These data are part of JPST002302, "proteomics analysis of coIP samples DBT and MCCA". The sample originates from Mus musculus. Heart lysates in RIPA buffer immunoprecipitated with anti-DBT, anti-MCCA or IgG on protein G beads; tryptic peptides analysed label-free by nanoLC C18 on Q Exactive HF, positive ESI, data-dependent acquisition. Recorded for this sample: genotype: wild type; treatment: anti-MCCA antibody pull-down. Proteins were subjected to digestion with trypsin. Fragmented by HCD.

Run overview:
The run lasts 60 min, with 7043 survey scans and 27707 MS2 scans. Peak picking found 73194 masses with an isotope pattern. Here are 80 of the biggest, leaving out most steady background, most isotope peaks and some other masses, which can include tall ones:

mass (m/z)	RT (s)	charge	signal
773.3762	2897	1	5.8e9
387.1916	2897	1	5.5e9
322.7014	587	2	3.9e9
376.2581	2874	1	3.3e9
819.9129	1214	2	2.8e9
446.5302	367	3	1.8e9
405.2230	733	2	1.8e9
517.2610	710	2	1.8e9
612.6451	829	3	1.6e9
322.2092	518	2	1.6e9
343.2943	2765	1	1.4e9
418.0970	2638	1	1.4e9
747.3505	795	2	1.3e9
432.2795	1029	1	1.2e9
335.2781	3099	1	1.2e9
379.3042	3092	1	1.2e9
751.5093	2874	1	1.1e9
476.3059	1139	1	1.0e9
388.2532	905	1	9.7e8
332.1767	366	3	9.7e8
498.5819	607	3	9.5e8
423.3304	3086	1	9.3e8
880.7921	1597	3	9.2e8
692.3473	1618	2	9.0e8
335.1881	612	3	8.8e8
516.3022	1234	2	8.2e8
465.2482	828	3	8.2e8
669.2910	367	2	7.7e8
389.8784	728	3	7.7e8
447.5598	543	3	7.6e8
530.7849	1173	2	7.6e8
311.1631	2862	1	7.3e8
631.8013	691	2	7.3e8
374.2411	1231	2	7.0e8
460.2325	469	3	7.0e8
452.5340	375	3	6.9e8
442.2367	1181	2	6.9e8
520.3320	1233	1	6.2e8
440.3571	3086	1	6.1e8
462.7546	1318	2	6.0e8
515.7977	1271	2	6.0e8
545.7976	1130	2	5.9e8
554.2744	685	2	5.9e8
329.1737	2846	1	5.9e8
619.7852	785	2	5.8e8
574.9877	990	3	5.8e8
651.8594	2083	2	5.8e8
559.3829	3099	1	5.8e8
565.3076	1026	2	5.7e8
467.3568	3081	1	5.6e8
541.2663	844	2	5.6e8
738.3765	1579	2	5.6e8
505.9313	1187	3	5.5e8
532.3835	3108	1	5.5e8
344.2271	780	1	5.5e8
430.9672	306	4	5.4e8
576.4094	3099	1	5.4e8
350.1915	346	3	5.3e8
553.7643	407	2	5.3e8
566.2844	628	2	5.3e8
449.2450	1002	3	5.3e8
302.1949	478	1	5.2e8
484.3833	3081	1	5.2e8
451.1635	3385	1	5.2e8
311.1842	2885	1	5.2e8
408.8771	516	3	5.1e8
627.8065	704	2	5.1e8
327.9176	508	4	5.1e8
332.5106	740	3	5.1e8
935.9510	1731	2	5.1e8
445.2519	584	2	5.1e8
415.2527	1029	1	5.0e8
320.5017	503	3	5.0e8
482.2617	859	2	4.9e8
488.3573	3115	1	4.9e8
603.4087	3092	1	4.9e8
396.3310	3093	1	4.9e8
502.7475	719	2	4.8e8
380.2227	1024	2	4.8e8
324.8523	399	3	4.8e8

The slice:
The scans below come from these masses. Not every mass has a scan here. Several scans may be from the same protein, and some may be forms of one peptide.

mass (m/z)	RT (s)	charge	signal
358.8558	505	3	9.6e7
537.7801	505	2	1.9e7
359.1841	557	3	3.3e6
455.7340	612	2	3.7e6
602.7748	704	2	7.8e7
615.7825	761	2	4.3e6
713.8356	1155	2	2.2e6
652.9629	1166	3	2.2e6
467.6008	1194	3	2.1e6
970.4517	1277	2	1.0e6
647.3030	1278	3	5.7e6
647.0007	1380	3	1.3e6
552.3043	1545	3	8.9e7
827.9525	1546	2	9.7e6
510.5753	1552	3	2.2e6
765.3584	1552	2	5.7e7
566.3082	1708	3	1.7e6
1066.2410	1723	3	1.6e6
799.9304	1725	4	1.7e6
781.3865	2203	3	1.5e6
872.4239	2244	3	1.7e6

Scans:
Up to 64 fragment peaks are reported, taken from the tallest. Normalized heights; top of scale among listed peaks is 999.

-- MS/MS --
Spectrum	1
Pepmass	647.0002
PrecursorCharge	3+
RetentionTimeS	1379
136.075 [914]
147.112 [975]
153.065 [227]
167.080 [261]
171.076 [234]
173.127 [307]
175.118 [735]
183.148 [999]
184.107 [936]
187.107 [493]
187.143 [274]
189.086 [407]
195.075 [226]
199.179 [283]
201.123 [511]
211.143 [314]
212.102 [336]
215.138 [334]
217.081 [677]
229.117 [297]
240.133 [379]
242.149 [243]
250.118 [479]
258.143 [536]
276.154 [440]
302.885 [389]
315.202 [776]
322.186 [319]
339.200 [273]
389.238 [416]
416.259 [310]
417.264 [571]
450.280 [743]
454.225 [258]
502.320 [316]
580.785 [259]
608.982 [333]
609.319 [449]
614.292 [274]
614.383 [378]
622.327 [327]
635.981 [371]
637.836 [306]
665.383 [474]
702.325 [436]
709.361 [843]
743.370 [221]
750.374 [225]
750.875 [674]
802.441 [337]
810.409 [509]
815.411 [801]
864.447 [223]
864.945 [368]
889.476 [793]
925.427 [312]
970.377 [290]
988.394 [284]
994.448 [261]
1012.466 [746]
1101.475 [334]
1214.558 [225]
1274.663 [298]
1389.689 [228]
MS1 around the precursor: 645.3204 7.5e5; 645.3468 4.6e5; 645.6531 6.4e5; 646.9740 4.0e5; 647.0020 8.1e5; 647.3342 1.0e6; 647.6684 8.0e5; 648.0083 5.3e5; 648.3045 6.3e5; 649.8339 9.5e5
Putative peptide: NPPLQDGGASISHYIIEK
Est. probability: 0.99
Protein: Titin (Ttn, A2ASS6)
Annotation:
- y1, 147.11
- y2, 276.15
- y3, 389.24
- y4, 502.32
- y5, 665.38
- y6, 802.44
- y7, 889.48
- y12, 1274.66
- y12^2+, 637.84
- y13, 1389.69
- y16^2+, 864.45
- y17^3+, 608.98
- b2, 212.10
- y2-18, 258.14
- y14-18^2+, 750.37
- b2-17, 195.08
- a2, 184.11
- internal PLQ, 339.20
- internal PLQD, 454.23
- imm(Y), 136.08
- y17^3+ isotope, 609.32
- y16^2+ isotope, 864.95

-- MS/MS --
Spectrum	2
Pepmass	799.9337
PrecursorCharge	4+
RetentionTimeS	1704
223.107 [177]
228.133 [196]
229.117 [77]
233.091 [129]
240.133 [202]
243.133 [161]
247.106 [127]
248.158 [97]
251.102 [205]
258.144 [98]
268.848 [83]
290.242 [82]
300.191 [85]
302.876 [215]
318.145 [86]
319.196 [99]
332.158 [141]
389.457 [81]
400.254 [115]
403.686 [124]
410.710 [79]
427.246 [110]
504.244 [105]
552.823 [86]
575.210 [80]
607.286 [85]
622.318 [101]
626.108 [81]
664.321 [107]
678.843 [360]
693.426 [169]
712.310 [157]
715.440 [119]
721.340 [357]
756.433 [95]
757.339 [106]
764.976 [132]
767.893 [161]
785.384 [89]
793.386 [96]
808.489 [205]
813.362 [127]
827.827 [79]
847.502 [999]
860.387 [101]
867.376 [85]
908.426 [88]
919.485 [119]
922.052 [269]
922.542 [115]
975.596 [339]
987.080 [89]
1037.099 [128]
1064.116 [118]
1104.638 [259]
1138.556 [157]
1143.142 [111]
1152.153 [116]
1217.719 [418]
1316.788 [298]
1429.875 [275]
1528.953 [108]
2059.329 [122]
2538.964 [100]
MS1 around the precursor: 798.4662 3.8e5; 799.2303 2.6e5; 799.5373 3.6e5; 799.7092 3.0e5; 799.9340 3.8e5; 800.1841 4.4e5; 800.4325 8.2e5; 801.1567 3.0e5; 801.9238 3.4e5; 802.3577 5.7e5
Putative peptide: YSVTATNSAGTATENLSVIVLEKPGPPVGPVK
Est. probability: 0.90
Protein: Titin (Ttn, A2ASS6)
Annotation:
- y4, 400.25
- y7, 693.43
- y9, 847.50
- y10, 975.60
- y11, 1104.64
- y11^2+, 552.82
- y12, 1217.72
- y13, 1316.79
- y14, 1429.88
- y14^2+, 715.44
- y15, 1528.95
- y15^2+, 764.98
- y16^2+, 808.49
- y18^2+, 922.05
- y20^2+, 1037.10
- b2, 251.10
- y23-17^2+, 1143.14
- b2-18, 233.09
- b3-18, 332.16
- b5-18, 504.24
- a2, 223.11
- internal NL, 228.13
- internal EK-18, 240.13
- internal LE, 243.13
- internal EK, 258.14
- internal LSV, 300.19

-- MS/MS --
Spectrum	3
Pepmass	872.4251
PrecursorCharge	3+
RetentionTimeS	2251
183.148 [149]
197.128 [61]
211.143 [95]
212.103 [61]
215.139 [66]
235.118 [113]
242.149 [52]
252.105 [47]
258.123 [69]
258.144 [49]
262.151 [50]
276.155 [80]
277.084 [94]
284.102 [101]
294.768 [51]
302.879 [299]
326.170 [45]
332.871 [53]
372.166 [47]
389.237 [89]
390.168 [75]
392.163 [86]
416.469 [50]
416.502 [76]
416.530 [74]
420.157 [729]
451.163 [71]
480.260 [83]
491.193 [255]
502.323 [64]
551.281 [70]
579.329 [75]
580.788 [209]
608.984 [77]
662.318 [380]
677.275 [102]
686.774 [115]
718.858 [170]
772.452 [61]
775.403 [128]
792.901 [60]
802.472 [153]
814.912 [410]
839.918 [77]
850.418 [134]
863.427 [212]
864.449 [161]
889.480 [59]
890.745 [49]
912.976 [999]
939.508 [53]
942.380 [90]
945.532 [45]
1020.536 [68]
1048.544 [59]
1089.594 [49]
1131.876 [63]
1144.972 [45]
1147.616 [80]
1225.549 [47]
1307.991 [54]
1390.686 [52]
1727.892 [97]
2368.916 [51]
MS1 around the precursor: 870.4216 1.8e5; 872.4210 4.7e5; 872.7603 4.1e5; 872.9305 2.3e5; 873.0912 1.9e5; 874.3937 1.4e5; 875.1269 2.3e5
Putative peptide: C[+39.9949]YLAWNPPLQDGGASISHYIIEK
Est. probability: 0.40
Protein: Titin (Ttn, A2ASS6), if the peptide is right
Annotation:
- y2, 276.16
- y3, 389.24
- y4, 502.32
- y7, 889.48
- y9, 1089.59
- y16, 1727.89
- y16^2+, 864.45
- y17^2+, 912.98
- b3, 420.16
- b4, 491.19
- b5, 677.28
- y2-18, 258.14
- a3, 392.16
- internal AWN, 372.17
- internal PPLQD, 551.28

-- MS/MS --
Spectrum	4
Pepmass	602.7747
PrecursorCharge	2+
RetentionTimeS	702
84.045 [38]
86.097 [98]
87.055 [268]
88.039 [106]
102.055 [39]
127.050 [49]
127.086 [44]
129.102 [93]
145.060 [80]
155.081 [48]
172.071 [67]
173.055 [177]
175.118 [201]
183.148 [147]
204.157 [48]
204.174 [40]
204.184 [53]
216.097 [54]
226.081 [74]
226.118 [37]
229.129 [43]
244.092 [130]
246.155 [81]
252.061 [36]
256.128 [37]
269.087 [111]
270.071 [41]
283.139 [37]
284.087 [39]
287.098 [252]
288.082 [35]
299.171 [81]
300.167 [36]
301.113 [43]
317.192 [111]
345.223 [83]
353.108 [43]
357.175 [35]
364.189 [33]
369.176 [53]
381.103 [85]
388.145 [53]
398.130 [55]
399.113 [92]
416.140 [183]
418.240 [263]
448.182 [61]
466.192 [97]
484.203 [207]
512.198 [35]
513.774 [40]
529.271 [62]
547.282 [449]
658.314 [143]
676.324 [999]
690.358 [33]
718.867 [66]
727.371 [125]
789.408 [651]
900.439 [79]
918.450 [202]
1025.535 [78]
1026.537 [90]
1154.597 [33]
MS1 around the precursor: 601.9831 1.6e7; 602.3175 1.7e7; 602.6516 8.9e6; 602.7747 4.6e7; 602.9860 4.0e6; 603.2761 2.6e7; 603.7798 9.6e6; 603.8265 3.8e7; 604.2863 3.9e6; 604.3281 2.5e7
Putative peptide: DGNELEETAAR
Est. probability: 0.99
Protein: Titin (Ttn, A2ASS6)
Annotation:
- y1, 175.12
- y2, 246.16
- y3, 317.19
- y4, 418.24
- y5, 547.28
- y6, 676.32
- y7, 789.41
- y8, 918.45
- b2, 173.06
- b3, 287.10
- b4, 416.14
- y2-17, 229.13
- y3-17, 300.17
- y5-18, 529.27
- y6-18, 658.31
- y8-18, 900.44
- b3-18, 269.09
- b3-17, 270.07
- b4-18, 398.13
- b4-17, 399.11
- b5-17, 512.20
- a1, 88.04
- a2, 145.06
- a4, 388.15
- internal GN, 172.07
- internal NE-28, 216.10
- internal NE-18, 226.08
- internal NE, 244.09
- internal GNE, 301.11
- internal NEL, 357.18
- imm(E-18), 84.05
- imm(L/I), 86.10
- imm(N), 87.06
- imm(E), 102.06

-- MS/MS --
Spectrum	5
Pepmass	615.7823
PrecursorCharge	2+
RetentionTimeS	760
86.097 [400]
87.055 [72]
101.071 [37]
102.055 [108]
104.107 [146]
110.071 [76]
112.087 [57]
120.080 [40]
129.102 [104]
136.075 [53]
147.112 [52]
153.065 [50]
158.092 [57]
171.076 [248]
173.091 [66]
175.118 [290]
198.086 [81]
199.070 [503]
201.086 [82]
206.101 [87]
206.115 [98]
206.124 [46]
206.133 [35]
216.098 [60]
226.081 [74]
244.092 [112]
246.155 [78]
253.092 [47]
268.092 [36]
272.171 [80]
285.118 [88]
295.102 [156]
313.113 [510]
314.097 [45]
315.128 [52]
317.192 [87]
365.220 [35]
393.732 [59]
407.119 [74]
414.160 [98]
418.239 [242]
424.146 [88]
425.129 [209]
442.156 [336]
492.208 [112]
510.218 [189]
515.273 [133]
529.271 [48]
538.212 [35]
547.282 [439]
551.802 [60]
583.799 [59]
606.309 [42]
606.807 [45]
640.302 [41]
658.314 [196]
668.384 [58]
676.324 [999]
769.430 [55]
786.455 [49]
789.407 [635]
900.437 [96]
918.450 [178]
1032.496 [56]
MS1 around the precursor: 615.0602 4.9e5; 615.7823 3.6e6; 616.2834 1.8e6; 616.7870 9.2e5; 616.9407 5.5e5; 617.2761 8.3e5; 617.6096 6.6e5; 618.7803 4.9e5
Against scan 4, the neutral mass is about 26.02 Da heavier. The peaks in common include scan 4's y1, y2, y3, y4, y5, y6, y7 and y8. Shifted by that mass: scan 4's b2 to 199.07, b3 to 313.11, b4 to 442.16.
Putative peptide: [+26.0157]-DGNELEETAAR
Est. probability: 0.70
Protein: Titin (Ttn, A2ASS6), if the peptide is right
Annotation:
- y1, 175.12
- y2, 246.16
- y3, 317.19
- y4, 418.24
- y5, 547.28
- y6, 676.32
- y7, 789.41
- y8, 918.45
- y9, 1032.50
- b2, 199.07
- b3, 313.11
- b4, 442.16
- y1-17, 158.09
- y5-18, 529.27
- y6-18, 658.31
- y8-18, 900.44
- b3-18, 295.10
- b4-18, 424.15
- b4-17, 425.13
- b5-17, 538.21
- a2, 171.08
- a3, 285.12
- a4, 414.16
- internal TA, 173.09
- internal NE-28, 216.10
- internal NE-18, 226.08
- internal NE, 244.09
- imm(L/I), 86.10
- imm(N), 87.06
- imm(E), 102.06
- imm(R-17), 112.09

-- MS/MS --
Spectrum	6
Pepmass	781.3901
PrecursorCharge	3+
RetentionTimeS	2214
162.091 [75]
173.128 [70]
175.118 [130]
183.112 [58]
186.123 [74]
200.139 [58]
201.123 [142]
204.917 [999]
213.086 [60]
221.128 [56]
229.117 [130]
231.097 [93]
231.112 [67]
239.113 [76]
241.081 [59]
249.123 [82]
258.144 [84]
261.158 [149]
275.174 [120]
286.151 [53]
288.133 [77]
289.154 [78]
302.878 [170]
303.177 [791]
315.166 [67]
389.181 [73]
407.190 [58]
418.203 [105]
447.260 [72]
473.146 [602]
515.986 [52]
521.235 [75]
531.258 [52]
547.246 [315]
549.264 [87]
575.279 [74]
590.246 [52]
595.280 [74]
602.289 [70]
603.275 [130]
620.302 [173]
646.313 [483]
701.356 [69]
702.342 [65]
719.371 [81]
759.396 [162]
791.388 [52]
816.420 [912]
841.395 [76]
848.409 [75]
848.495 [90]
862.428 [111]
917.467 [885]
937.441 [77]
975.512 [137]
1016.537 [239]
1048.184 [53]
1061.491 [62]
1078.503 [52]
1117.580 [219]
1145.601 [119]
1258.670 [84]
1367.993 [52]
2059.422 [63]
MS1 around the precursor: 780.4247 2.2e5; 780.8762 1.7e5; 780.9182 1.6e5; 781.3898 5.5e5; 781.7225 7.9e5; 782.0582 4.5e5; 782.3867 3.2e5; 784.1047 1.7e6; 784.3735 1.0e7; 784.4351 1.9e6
Putative peptide: ASFTNVVETEFTVTGLVEDQR
Est. probability: 0.99
Protein: Titin (Ttn, A2ASS6)
Annotation:
- y1, 175.12
- y2, 303.18
- y3, 418.20
- y4, 547.25
- y5, 646.31
- y6, 759.40
- y7, 816.42
- y8, 917.47
- y9, 1016.54
- y10, 1117.58
- b4, 407.19
- b5, 521.24
- b6, 620.30
- b7, 719.37
- b8, 848.41
- b10, 1078.50
- y2-17, 286.15
- b3-18, 288.13
- b4-18, 389.18
- b6-18, 602.29
- b6-17, 603.28
- b7-18, 701.36
- b7-17, 702.34
- internal TV-28, 173.13
- internal TV-18, 183.11
- internal TV, 201.12
- internal ET-18, 213.09
- internal FT-28, 221.13
- internal VE, 229.12
- internal ET, 231.10
- internal FT-18, 231.11
- internal FT, 249.12
- internal VTG, 258.14
- internal TNV, 315.17

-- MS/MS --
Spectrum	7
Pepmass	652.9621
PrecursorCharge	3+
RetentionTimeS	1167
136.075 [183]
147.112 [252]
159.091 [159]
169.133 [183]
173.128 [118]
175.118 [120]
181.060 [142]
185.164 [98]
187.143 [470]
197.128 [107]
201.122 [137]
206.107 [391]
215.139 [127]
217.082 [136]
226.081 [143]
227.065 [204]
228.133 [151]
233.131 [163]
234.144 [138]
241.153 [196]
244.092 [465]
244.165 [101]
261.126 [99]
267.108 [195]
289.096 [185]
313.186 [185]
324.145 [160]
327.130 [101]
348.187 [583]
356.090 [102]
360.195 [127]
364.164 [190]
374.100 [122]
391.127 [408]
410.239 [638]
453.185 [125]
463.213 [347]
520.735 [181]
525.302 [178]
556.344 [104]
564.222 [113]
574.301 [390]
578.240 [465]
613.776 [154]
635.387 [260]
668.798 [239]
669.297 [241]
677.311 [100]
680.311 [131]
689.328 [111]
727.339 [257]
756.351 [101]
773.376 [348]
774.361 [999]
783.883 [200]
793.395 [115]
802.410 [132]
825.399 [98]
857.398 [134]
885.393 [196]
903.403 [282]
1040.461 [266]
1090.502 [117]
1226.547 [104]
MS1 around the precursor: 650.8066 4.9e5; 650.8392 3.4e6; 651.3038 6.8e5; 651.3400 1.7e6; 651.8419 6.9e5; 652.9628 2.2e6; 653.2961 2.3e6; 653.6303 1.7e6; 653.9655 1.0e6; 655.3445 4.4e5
Putative peptide: DQM[+15.9949]LVQWHEPVN[+0.9840]DGGSK
Est. probability: 0.99
Protein: Titin (Ttn, A2ASS6)
Annotation:
- y1, 147.11
- y2, 234.14
- y4, 348.19
- y5, 463.21
- y6, 578.24
- y7, 677.31
- y8, 774.36
- y9, 903.40
- y10, 1040.46
- y10^2+, 520.74
- y11, 1226.55
- y11^2+, 613.78
- y13^2+, 727.34
- y14^2+, 783.88
- y15^2+, 857.40
- b2, 244.09
- b3, 391.13
- y8-18, 756.35
- y9-18, 885.39
- y12-18^2+, 668.80
- y15-64^2+, 825.40
- b2-18, 226.08
- b2-17, 227.07
- b3-64, 327.13
- b3-17, 374.10
- internal PV-28, 169.13
- internal PV, 197.13
- internal VQ, 228.13
- internal M[+15.9949]L-28, 233.13
- internal M[+15.9949]L, 261.13
- internal HE, 267.11
- internal WH, 324.15
- internal M[+15.9949]LV, 360.20
- internal WHE, 453.19
- imm(W), 159.09
- y12-18^2+ isotope, 669.30

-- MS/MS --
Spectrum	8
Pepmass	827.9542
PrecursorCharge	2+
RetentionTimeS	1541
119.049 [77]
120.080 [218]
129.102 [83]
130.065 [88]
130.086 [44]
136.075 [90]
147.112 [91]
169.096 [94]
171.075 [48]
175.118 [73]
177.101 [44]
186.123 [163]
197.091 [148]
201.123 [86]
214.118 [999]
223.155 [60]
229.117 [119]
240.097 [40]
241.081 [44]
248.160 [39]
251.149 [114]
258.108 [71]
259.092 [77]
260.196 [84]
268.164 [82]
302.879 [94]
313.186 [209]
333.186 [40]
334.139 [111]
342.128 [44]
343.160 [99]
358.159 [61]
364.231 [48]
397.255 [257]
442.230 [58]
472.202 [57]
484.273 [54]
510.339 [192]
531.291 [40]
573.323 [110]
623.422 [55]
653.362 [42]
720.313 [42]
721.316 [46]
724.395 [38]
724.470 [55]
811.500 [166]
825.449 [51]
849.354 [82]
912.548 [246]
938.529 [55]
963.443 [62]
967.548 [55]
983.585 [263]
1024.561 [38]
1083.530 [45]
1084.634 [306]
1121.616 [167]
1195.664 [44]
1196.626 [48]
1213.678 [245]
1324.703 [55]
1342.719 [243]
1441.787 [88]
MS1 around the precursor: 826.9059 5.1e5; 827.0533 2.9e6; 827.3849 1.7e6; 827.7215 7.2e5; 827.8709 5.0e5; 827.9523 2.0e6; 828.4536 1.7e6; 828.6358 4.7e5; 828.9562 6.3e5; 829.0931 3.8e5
Putative peptide: VNVEETATSTILHIK
Est. probability: 0.99
Protein: Titin (Ttn, A2ASS6)
Annotation:
- y1, 147.11
- y2, 260.20
- y3, 397.26
- y4, 510.34
- y5, 623.42
- y6, 724.47
- y7, 811.50
- y8, 912.55
- y9, 983.59
- y10, 1084.63
- y11, 1213.68
- y12, 1342.72
- y13, 1441.79
- b2, 214.12
- b3, 313.19
- b4, 442.23
- y1-18, 129.10
- y1-17, 130.09
- y11-18, 1195.66
- y12-18, 1324.70
- b2-17, 197.09
- a2, 186.12
- internal VE-28, 201.12
- internal LH-28, 223.16
- internal VE, 229.12
- internal EE-18, 241.08
- internal LH, 251.15
- internal EE, 259.09
- internal NVE, 343.16
- internal VEE, 358.16
- internal ILH, 364.23
- internal NVEE, 472.20

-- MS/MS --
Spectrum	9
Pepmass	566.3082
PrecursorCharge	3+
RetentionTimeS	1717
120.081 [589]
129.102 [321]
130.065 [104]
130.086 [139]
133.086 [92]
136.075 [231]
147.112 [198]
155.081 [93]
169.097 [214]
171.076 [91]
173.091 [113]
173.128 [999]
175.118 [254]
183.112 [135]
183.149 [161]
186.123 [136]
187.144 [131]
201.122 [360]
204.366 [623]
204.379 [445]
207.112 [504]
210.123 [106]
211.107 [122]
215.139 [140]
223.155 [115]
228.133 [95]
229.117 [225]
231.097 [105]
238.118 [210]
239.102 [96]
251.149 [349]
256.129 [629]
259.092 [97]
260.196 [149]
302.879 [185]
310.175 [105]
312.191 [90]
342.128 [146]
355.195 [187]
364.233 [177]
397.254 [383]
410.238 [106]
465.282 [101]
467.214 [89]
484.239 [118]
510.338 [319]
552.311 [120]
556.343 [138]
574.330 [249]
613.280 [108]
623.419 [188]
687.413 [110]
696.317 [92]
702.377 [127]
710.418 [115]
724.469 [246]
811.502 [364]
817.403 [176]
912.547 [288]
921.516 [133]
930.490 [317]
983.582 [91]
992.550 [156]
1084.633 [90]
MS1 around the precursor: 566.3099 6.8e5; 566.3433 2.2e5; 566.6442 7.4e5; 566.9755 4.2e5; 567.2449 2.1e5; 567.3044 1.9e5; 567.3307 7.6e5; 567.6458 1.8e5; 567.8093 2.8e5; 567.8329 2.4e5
Relative to scan 8, the neutral mass is about 42.01 Da heavier. Shared peaks include scan 8's y3, y4, y5, y6, y7, y8, y9 and y10. Shifted by that mass: that scan's b2 to 256.13, b3 to 355.20, b4 to 484.24.
Putative peptide: [+42.0106]-VNVEETATSTILHIK
Est. probability: 0.85
Protein: Titin (Ttn, A2ASS6)
Annotation:
- y1, 147.11
- y2, 260.20
- y3, 397.25
- y4, 510.34
- y5, 623.42
- y6, 724.47
- y7, 811.50
- y8, 912.55
- y9, 983.58
- y10, 1084.63
- b2, 256.13
- b3, 355.20
- b4, 484.24
- b5, 613.28
- y1-18, 129.10
- y1-17, 130.09
- b2-18, 238.12
- b2-17, 239.10
- b4-17, 467.21
- b6-18, 696.32
- a2, 228.13
- internal ILH, 364.23
- internal TILH, 465.28

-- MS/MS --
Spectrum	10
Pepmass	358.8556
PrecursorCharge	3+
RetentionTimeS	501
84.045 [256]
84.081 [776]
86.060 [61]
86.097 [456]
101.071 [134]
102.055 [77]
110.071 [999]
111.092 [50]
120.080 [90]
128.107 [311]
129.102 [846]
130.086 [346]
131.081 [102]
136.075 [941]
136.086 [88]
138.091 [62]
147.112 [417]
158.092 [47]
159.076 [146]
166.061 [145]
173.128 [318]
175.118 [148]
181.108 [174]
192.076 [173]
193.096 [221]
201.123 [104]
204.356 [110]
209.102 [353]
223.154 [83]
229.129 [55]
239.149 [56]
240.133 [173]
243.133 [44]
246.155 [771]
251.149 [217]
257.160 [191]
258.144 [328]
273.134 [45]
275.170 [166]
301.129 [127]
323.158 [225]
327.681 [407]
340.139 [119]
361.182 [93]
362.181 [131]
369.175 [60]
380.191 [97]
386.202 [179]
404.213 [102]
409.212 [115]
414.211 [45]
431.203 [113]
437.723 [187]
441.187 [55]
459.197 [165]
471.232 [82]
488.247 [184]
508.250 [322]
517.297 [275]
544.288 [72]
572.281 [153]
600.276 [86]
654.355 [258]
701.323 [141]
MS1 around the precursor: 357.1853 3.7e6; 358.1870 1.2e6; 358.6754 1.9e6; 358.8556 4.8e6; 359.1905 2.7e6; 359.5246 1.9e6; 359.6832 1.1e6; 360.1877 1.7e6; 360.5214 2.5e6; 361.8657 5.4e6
Putative peptide: VTGYHLEQK
Est. probability: 0.99
Protein: Titin (Ttn, A2ASS6)
Annotation:
- y1, 147.11
- y2, 275.17
- y2^2+, 138.09
- y3, 404.21
- y4, 517.30
- y5, 654.36
- y5^2+, 327.68
- y6^2+, 409.21
- y7^2+, 437.72
- y8^2+, 488.25
- b2, 201.12
- b3, 258.14
- y1-18, 129.10
- y1-17, 130.09
- y2-18, 257.16
- y3-18, 386.20
- b3-18, 240.13
- a2, 173.13
- internal TG-28, 131.08
- internal TG, 159.08
- internal HL-28, 223.15
- internal LE, 243.13
- internal HL, 251.15
- internal YH-28, 273.13
- internal YH, 301.13
- internal HLE-18, 362.18
- internal HLE, 380.19
- internal YHL, 414.21
- internal TGYH, 459.20
- internal GYHL, 471.23
- internal HLEQ, 508.25
- imm(E-18), 84.05
- imm(K-17), 84.08
- imm(L/I), 86.10
- imm(Q), 101.07
- imm(E), 102.06
- imm(H), 110.07
- imm(Y), 136.08

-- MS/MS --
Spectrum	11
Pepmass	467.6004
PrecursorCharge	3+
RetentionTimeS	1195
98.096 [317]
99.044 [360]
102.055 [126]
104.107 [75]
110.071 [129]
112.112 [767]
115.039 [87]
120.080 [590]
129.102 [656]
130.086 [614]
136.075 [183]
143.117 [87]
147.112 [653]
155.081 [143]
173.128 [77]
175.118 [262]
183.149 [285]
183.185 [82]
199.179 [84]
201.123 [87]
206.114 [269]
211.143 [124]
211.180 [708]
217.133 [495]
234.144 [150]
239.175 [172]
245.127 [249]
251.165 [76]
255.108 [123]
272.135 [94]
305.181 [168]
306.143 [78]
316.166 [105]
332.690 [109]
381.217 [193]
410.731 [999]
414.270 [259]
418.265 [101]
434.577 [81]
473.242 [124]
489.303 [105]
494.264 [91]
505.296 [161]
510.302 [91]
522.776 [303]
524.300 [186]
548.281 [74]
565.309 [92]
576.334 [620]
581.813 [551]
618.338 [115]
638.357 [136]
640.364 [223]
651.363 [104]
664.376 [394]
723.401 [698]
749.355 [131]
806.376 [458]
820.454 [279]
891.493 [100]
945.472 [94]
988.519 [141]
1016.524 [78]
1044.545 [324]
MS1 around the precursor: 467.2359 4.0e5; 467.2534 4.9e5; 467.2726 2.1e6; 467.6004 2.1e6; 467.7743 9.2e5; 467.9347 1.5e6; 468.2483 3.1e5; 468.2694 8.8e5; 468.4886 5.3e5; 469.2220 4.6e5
Putative peptide: [+26.0157]-VLDRPGPPEGPLK
Est. probability: 0.45
Protein: Titin (Ttn, A2ASS6), if the peptide is right
Annotation:
- y1, 147.11
- y4, 414.27
- y6, 640.36
- y9, 891.49
- y10^2+, 524.30
- y11^2+, 581.81
- y12^2+, 638.36
- b2, 239.18
- b4, 510.30
- b6, 664.38
- b6^2+, 332.69
- b7^2+, 381.22
- b9^2+, 494.26
- b10, 1044.55
- b10^2+, 522.78
- y1-18, 129.10
- y1-17, 130.09
- a1, 98.10
- a2, 211.18
- imm(E), 102.06

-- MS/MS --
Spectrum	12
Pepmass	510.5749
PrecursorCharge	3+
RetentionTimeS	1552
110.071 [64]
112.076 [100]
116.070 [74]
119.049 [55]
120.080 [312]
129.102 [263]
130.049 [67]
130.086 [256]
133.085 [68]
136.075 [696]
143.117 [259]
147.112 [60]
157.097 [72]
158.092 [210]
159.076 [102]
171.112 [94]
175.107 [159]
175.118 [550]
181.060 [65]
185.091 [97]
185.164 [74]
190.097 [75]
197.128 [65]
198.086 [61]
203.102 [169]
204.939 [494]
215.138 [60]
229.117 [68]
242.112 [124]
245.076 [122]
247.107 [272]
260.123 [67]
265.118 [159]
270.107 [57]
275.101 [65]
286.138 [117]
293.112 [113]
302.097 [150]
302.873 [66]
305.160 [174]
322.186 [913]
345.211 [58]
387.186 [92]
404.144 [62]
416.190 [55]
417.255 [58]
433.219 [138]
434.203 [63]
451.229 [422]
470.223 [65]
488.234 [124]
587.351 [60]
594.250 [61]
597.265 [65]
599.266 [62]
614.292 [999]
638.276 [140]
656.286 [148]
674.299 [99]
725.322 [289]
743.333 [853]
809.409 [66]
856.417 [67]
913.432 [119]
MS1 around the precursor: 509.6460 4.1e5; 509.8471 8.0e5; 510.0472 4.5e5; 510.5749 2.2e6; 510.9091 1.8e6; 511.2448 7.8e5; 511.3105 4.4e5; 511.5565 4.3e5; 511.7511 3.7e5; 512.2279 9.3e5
Putative peptide: TTGLDEGLEYEFR
Est. probability: 0.99
Protein: Titin (Ttn, A2ASS6)
Annotation:
- y1, 175.12
- y2, 322.19
- y3, 451.23
- y4, 614.29
- y5, 743.33
- y6, 856.42
- y7, 913.43
- b2, 203.10
- b3, 260.12
- b5, 488.23
- b7, 674.30
- y1-17, 158.09
- y2-17, 305.16
- y3-18, 433.22
- y3-17, 434.20
- y4-17, 597.27
- y5-18, 725.32
- b2-18, 185.09
- b3-18, 242.11
- b5-18, 470.22
- b6-18, 599.27
- b7-18, 656.29
- a2, 175.11
- internal GL-28, 143.12
- internal TG, 159.08
- internal GL, 171.11
- internal LD, 229.12
- internal DE, 245.08
- internal EY-28, 265.12
- internal EY-18, 275.10
- internal GLD, 286.14
- internal EY, 293.11
- internal DEG, 302.10
- internal TGLD, 387.19
- imm(F), 120.08
- imm(Y), 136.08

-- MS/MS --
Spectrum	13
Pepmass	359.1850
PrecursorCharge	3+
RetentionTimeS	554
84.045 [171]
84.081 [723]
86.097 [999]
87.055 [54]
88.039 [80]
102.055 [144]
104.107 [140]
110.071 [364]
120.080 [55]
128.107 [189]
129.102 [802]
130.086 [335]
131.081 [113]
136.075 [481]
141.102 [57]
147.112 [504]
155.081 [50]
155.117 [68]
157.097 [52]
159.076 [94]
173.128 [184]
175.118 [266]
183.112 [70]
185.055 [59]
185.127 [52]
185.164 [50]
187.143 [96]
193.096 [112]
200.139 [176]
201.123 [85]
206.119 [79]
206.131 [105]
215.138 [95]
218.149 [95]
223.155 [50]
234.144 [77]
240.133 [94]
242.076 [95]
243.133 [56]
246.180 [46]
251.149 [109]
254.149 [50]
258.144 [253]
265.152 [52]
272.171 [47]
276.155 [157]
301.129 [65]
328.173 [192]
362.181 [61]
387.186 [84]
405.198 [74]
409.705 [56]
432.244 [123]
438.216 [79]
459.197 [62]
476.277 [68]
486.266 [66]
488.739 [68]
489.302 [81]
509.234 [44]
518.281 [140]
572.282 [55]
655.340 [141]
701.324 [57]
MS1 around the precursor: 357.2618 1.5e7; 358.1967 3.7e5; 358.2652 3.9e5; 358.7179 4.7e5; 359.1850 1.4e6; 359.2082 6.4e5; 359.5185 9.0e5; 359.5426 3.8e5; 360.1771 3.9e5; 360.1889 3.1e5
Relative to scan 10, this peptide measures about 0.99 Da heavier. Shared peaks include scan 10's b2, b3 and y1. Shifted by that mass, divided by the ion's charge: scan 10's y2 to 276.16, y3 to 405.20, y4 to 518.28, y5 to 655.34, y5^2+ to 328.17.
Putative peptide: VTGYHLEQ[+0.9840]K
Est. probability: 0.99
Protein: Titin (Ttn, A2ASS6)
Annotation:
- y1, 147.11
- y2, 276.16
- y3, 405.20
- y4, 518.28
- y5, 655.34
- y5^2+, 328.17
- y6^2+, 409.71
- y7^2+, 438.22
- y8^2+, 488.74
- b2, 201.12
- b3, 258.14
- y1-18, 129.10
- y1-17, 130.09
- y3-18, 387.19
- b2-18, 183.11
- b3-18, 240.13
- a2, 173.13
- internal TG-28, 131.08
- internal TG, 159.08
- internal LE-28, 215.14
- internal HL-28, 223.16
- internal LE, 243.13
- internal HL, 251.15
- internal YH, 301.13
- internal TGYH, 459.20
- internal HLEQ[+0.9840], 509.23
- imm(E-18), 84.05
- imm(K-17), 84.08
- imm(L/I), 86.10
- imm(E), 102.06
- imm(H), 110.07
- imm(Y), 136.08

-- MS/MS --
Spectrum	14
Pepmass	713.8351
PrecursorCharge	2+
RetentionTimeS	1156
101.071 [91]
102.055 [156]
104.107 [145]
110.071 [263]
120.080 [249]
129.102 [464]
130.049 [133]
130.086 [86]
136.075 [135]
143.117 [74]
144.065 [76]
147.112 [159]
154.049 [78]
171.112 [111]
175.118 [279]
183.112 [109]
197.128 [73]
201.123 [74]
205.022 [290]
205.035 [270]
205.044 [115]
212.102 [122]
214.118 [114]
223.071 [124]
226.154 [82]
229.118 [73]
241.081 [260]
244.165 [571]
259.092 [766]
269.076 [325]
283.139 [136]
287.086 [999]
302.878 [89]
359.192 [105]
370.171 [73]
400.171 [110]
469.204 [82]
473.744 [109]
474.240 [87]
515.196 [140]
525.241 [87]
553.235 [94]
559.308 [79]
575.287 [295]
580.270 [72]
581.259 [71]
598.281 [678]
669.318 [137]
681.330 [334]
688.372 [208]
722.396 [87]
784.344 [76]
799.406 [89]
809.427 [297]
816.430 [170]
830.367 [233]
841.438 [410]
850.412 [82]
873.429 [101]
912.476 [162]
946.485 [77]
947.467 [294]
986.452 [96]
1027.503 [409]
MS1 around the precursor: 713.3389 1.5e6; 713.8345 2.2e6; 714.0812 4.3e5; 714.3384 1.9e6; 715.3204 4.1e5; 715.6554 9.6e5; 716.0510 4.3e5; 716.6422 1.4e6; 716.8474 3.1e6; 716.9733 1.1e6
Putative peptide: [+42.0106]-DEIDAPNASLDPK
Est. probability: 0.75
Protein: Titin (Ttn, A2ASS6), if the peptide is right
Annotation:
- y1, 147.11
- y2, 244.17
- y3, 359.19
- y5, 559.31
- y8, 841.44
- y9, 912.48
- y10, 1027.50
- b2, 287.09
- b3, 400.17
- b4, 515.20
- y1-18, 129.10
- y1-17, 130.09
- y2-18, 226.15
- b2-18, 269.08
- a1, 130.05
- a2, 259.09
- internal APN, 283.14
- internal PNAS, 370.17
- internal PNASLD, 598.28
- imm(E), 102.06

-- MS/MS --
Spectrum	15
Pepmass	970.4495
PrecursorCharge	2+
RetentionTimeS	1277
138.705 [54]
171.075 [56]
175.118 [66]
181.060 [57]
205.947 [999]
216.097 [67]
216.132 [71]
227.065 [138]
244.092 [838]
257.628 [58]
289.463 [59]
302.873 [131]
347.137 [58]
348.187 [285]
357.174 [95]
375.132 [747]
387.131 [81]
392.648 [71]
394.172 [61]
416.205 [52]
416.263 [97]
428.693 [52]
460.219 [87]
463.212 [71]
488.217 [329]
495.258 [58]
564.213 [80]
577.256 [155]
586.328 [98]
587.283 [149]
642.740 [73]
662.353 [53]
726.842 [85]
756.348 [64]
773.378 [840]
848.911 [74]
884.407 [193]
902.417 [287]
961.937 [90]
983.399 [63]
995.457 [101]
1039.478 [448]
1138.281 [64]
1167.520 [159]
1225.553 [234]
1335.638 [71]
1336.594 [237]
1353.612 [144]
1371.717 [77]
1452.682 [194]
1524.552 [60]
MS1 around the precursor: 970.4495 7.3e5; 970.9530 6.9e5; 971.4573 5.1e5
Against scan 7, the neutral mass is about 16.98 Da lighter. The peaks in common include scan 7's b2, y4 and y5. Moved by the same mass, divided by the ion's charge: scan 7's y15^2+ to 848.91.
Putative peptide: DQMLVQWHEPVNDGGSK
Est. probability: 0.99
Protein: Titin (Ttn, A2ASS6)
Annotation:
- y4, 348.19
- y5, 463.21
- y6, 577.26
- y8, 773.38
- y9, 902.42
- y10, 1039.48
- y11, 1225.55
- y12, 1353.61
- y13, 1452.68
- y13^2+, 726.84
- y15^2+, 848.91
- b2, 244.09
- b3, 375.13
- b4, 488.22
- b5, 587.28
- b9, 1167.52
- y2-18, 216.13
- y8-17, 756.35
- y12-17, 1336.59
- b2-17, 227.07
- a2, 216.10
- a3, 347.14
- a4, 460.22
- parent-17^2+, 961.94

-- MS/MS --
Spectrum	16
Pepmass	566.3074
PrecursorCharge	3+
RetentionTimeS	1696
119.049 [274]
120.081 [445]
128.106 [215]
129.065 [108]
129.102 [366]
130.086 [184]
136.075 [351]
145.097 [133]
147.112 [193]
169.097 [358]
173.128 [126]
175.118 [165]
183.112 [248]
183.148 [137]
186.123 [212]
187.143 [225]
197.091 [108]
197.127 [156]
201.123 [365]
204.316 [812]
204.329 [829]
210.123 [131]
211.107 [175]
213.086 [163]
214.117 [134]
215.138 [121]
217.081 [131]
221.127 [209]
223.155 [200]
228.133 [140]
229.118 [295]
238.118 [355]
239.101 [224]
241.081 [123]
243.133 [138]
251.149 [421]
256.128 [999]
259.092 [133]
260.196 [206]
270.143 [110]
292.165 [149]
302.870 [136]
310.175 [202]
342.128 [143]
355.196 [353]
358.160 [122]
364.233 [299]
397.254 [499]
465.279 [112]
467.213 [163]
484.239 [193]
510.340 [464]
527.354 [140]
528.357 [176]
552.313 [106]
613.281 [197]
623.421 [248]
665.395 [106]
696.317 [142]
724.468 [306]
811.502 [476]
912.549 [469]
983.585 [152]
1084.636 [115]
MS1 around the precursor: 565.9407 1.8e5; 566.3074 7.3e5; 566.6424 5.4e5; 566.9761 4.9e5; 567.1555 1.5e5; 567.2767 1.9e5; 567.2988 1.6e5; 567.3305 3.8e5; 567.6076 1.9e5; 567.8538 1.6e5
Same precursor as scan 9 and at about the same time. Shared peaks include scan 9's y3, y4, y5, y6, y7, y8, y9 and y10.
Putative peptide: [+42.0106]-VNVEETATSTILHIK
Est. probability: 0.85
Protein: Titin (Ttn, A2ASS6)
Annotation:
- y1, 147.11
- y2, 260.20
- y3, 397.25
- y4, 510.34
- y5, 623.42
- y6, 724.47
- y7, 811.50
- y8, 912.55
- y9, 983.59
- y10, 1084.64
- b2, 256.13
- b3, 355.20
- b4, 484.24
- b5, 613.28
- y1-18, 129.10
- y1-17, 130.09
- b2-18, 238.12
- b2-17, 239.10
- b4-17, 467.21
- b6-18, 696.32
- a2, 228.13
- internal VEE, 358.16
- internal ILH, 364.23
- internal TILH, 465.28

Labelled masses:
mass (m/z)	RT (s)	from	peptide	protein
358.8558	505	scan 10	VTGYHLEQK	Ttn
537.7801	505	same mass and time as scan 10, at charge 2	VTGYHLEQK	Ttn
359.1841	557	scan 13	VTGYHLEQ[+0.9840]K	Ttn
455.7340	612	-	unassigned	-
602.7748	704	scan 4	DGNELEETAAR	Ttn
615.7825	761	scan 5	[+26.0157]-DGNELEETAAR (uncertain)	Ttn, if the peptide is right
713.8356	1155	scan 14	[+42.0106]-DEIDAPNASLDPK (uncertain)	Ttn, if the peptide is right
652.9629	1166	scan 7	DQM[+15.9949]LVQWHEPVN[+0.9840]DGGSK	Ttn
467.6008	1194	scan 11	[+26.0157]-VLDRPGPPEGPLK (only a guess)	Ttn, if the peptide is right
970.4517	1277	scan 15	DQMLVQWHEPVNDGGSK	Ttn
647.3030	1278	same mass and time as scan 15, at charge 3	DQMLVQWHEPVNDGGSK	Ttn
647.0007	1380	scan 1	NPPLQDGGASISHYIIEK	Ttn
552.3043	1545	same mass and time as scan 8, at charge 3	VNVEETATSTILHIK	Ttn
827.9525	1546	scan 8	VNVEETATSTILHIK	Ttn
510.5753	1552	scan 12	TTGLDEGLEYEFR	Ttn
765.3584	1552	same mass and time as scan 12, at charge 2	TTGLDEGLEYEFR	Ttn
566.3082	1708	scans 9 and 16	[+42.0106]-VNVEETATSTILHIK	Ttn
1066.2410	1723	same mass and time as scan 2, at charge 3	YSVTATNSAGTATENLSVIVLEKPGPPVGPVK	Ttn
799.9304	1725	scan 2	YSVTATNSAGTATENLSVIVLEKPGPPVGPVK	Ttn
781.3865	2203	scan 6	ASFTNVVETEFTVTGLVEDQR	Ttn
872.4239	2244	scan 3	C[+39.9949]YLAWNPPLQDGGASISHYIIEK (only a guess)	Ttn, if the peptide is right

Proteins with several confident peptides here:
- Scans 1, 2, 4, 6, 7, 8, 9, 10, 12, 13, 15 and 16: 8 peptides of Titin (Ttn, A2ASS6). These scans cover residues 26147-26161, 26171-26202, 26308-26333, 26355-26367, 26441-26461, 26533-26543 and 26613-26630 of its 35213 residues. Scans 3, 5, 11 and 14 may belong here too.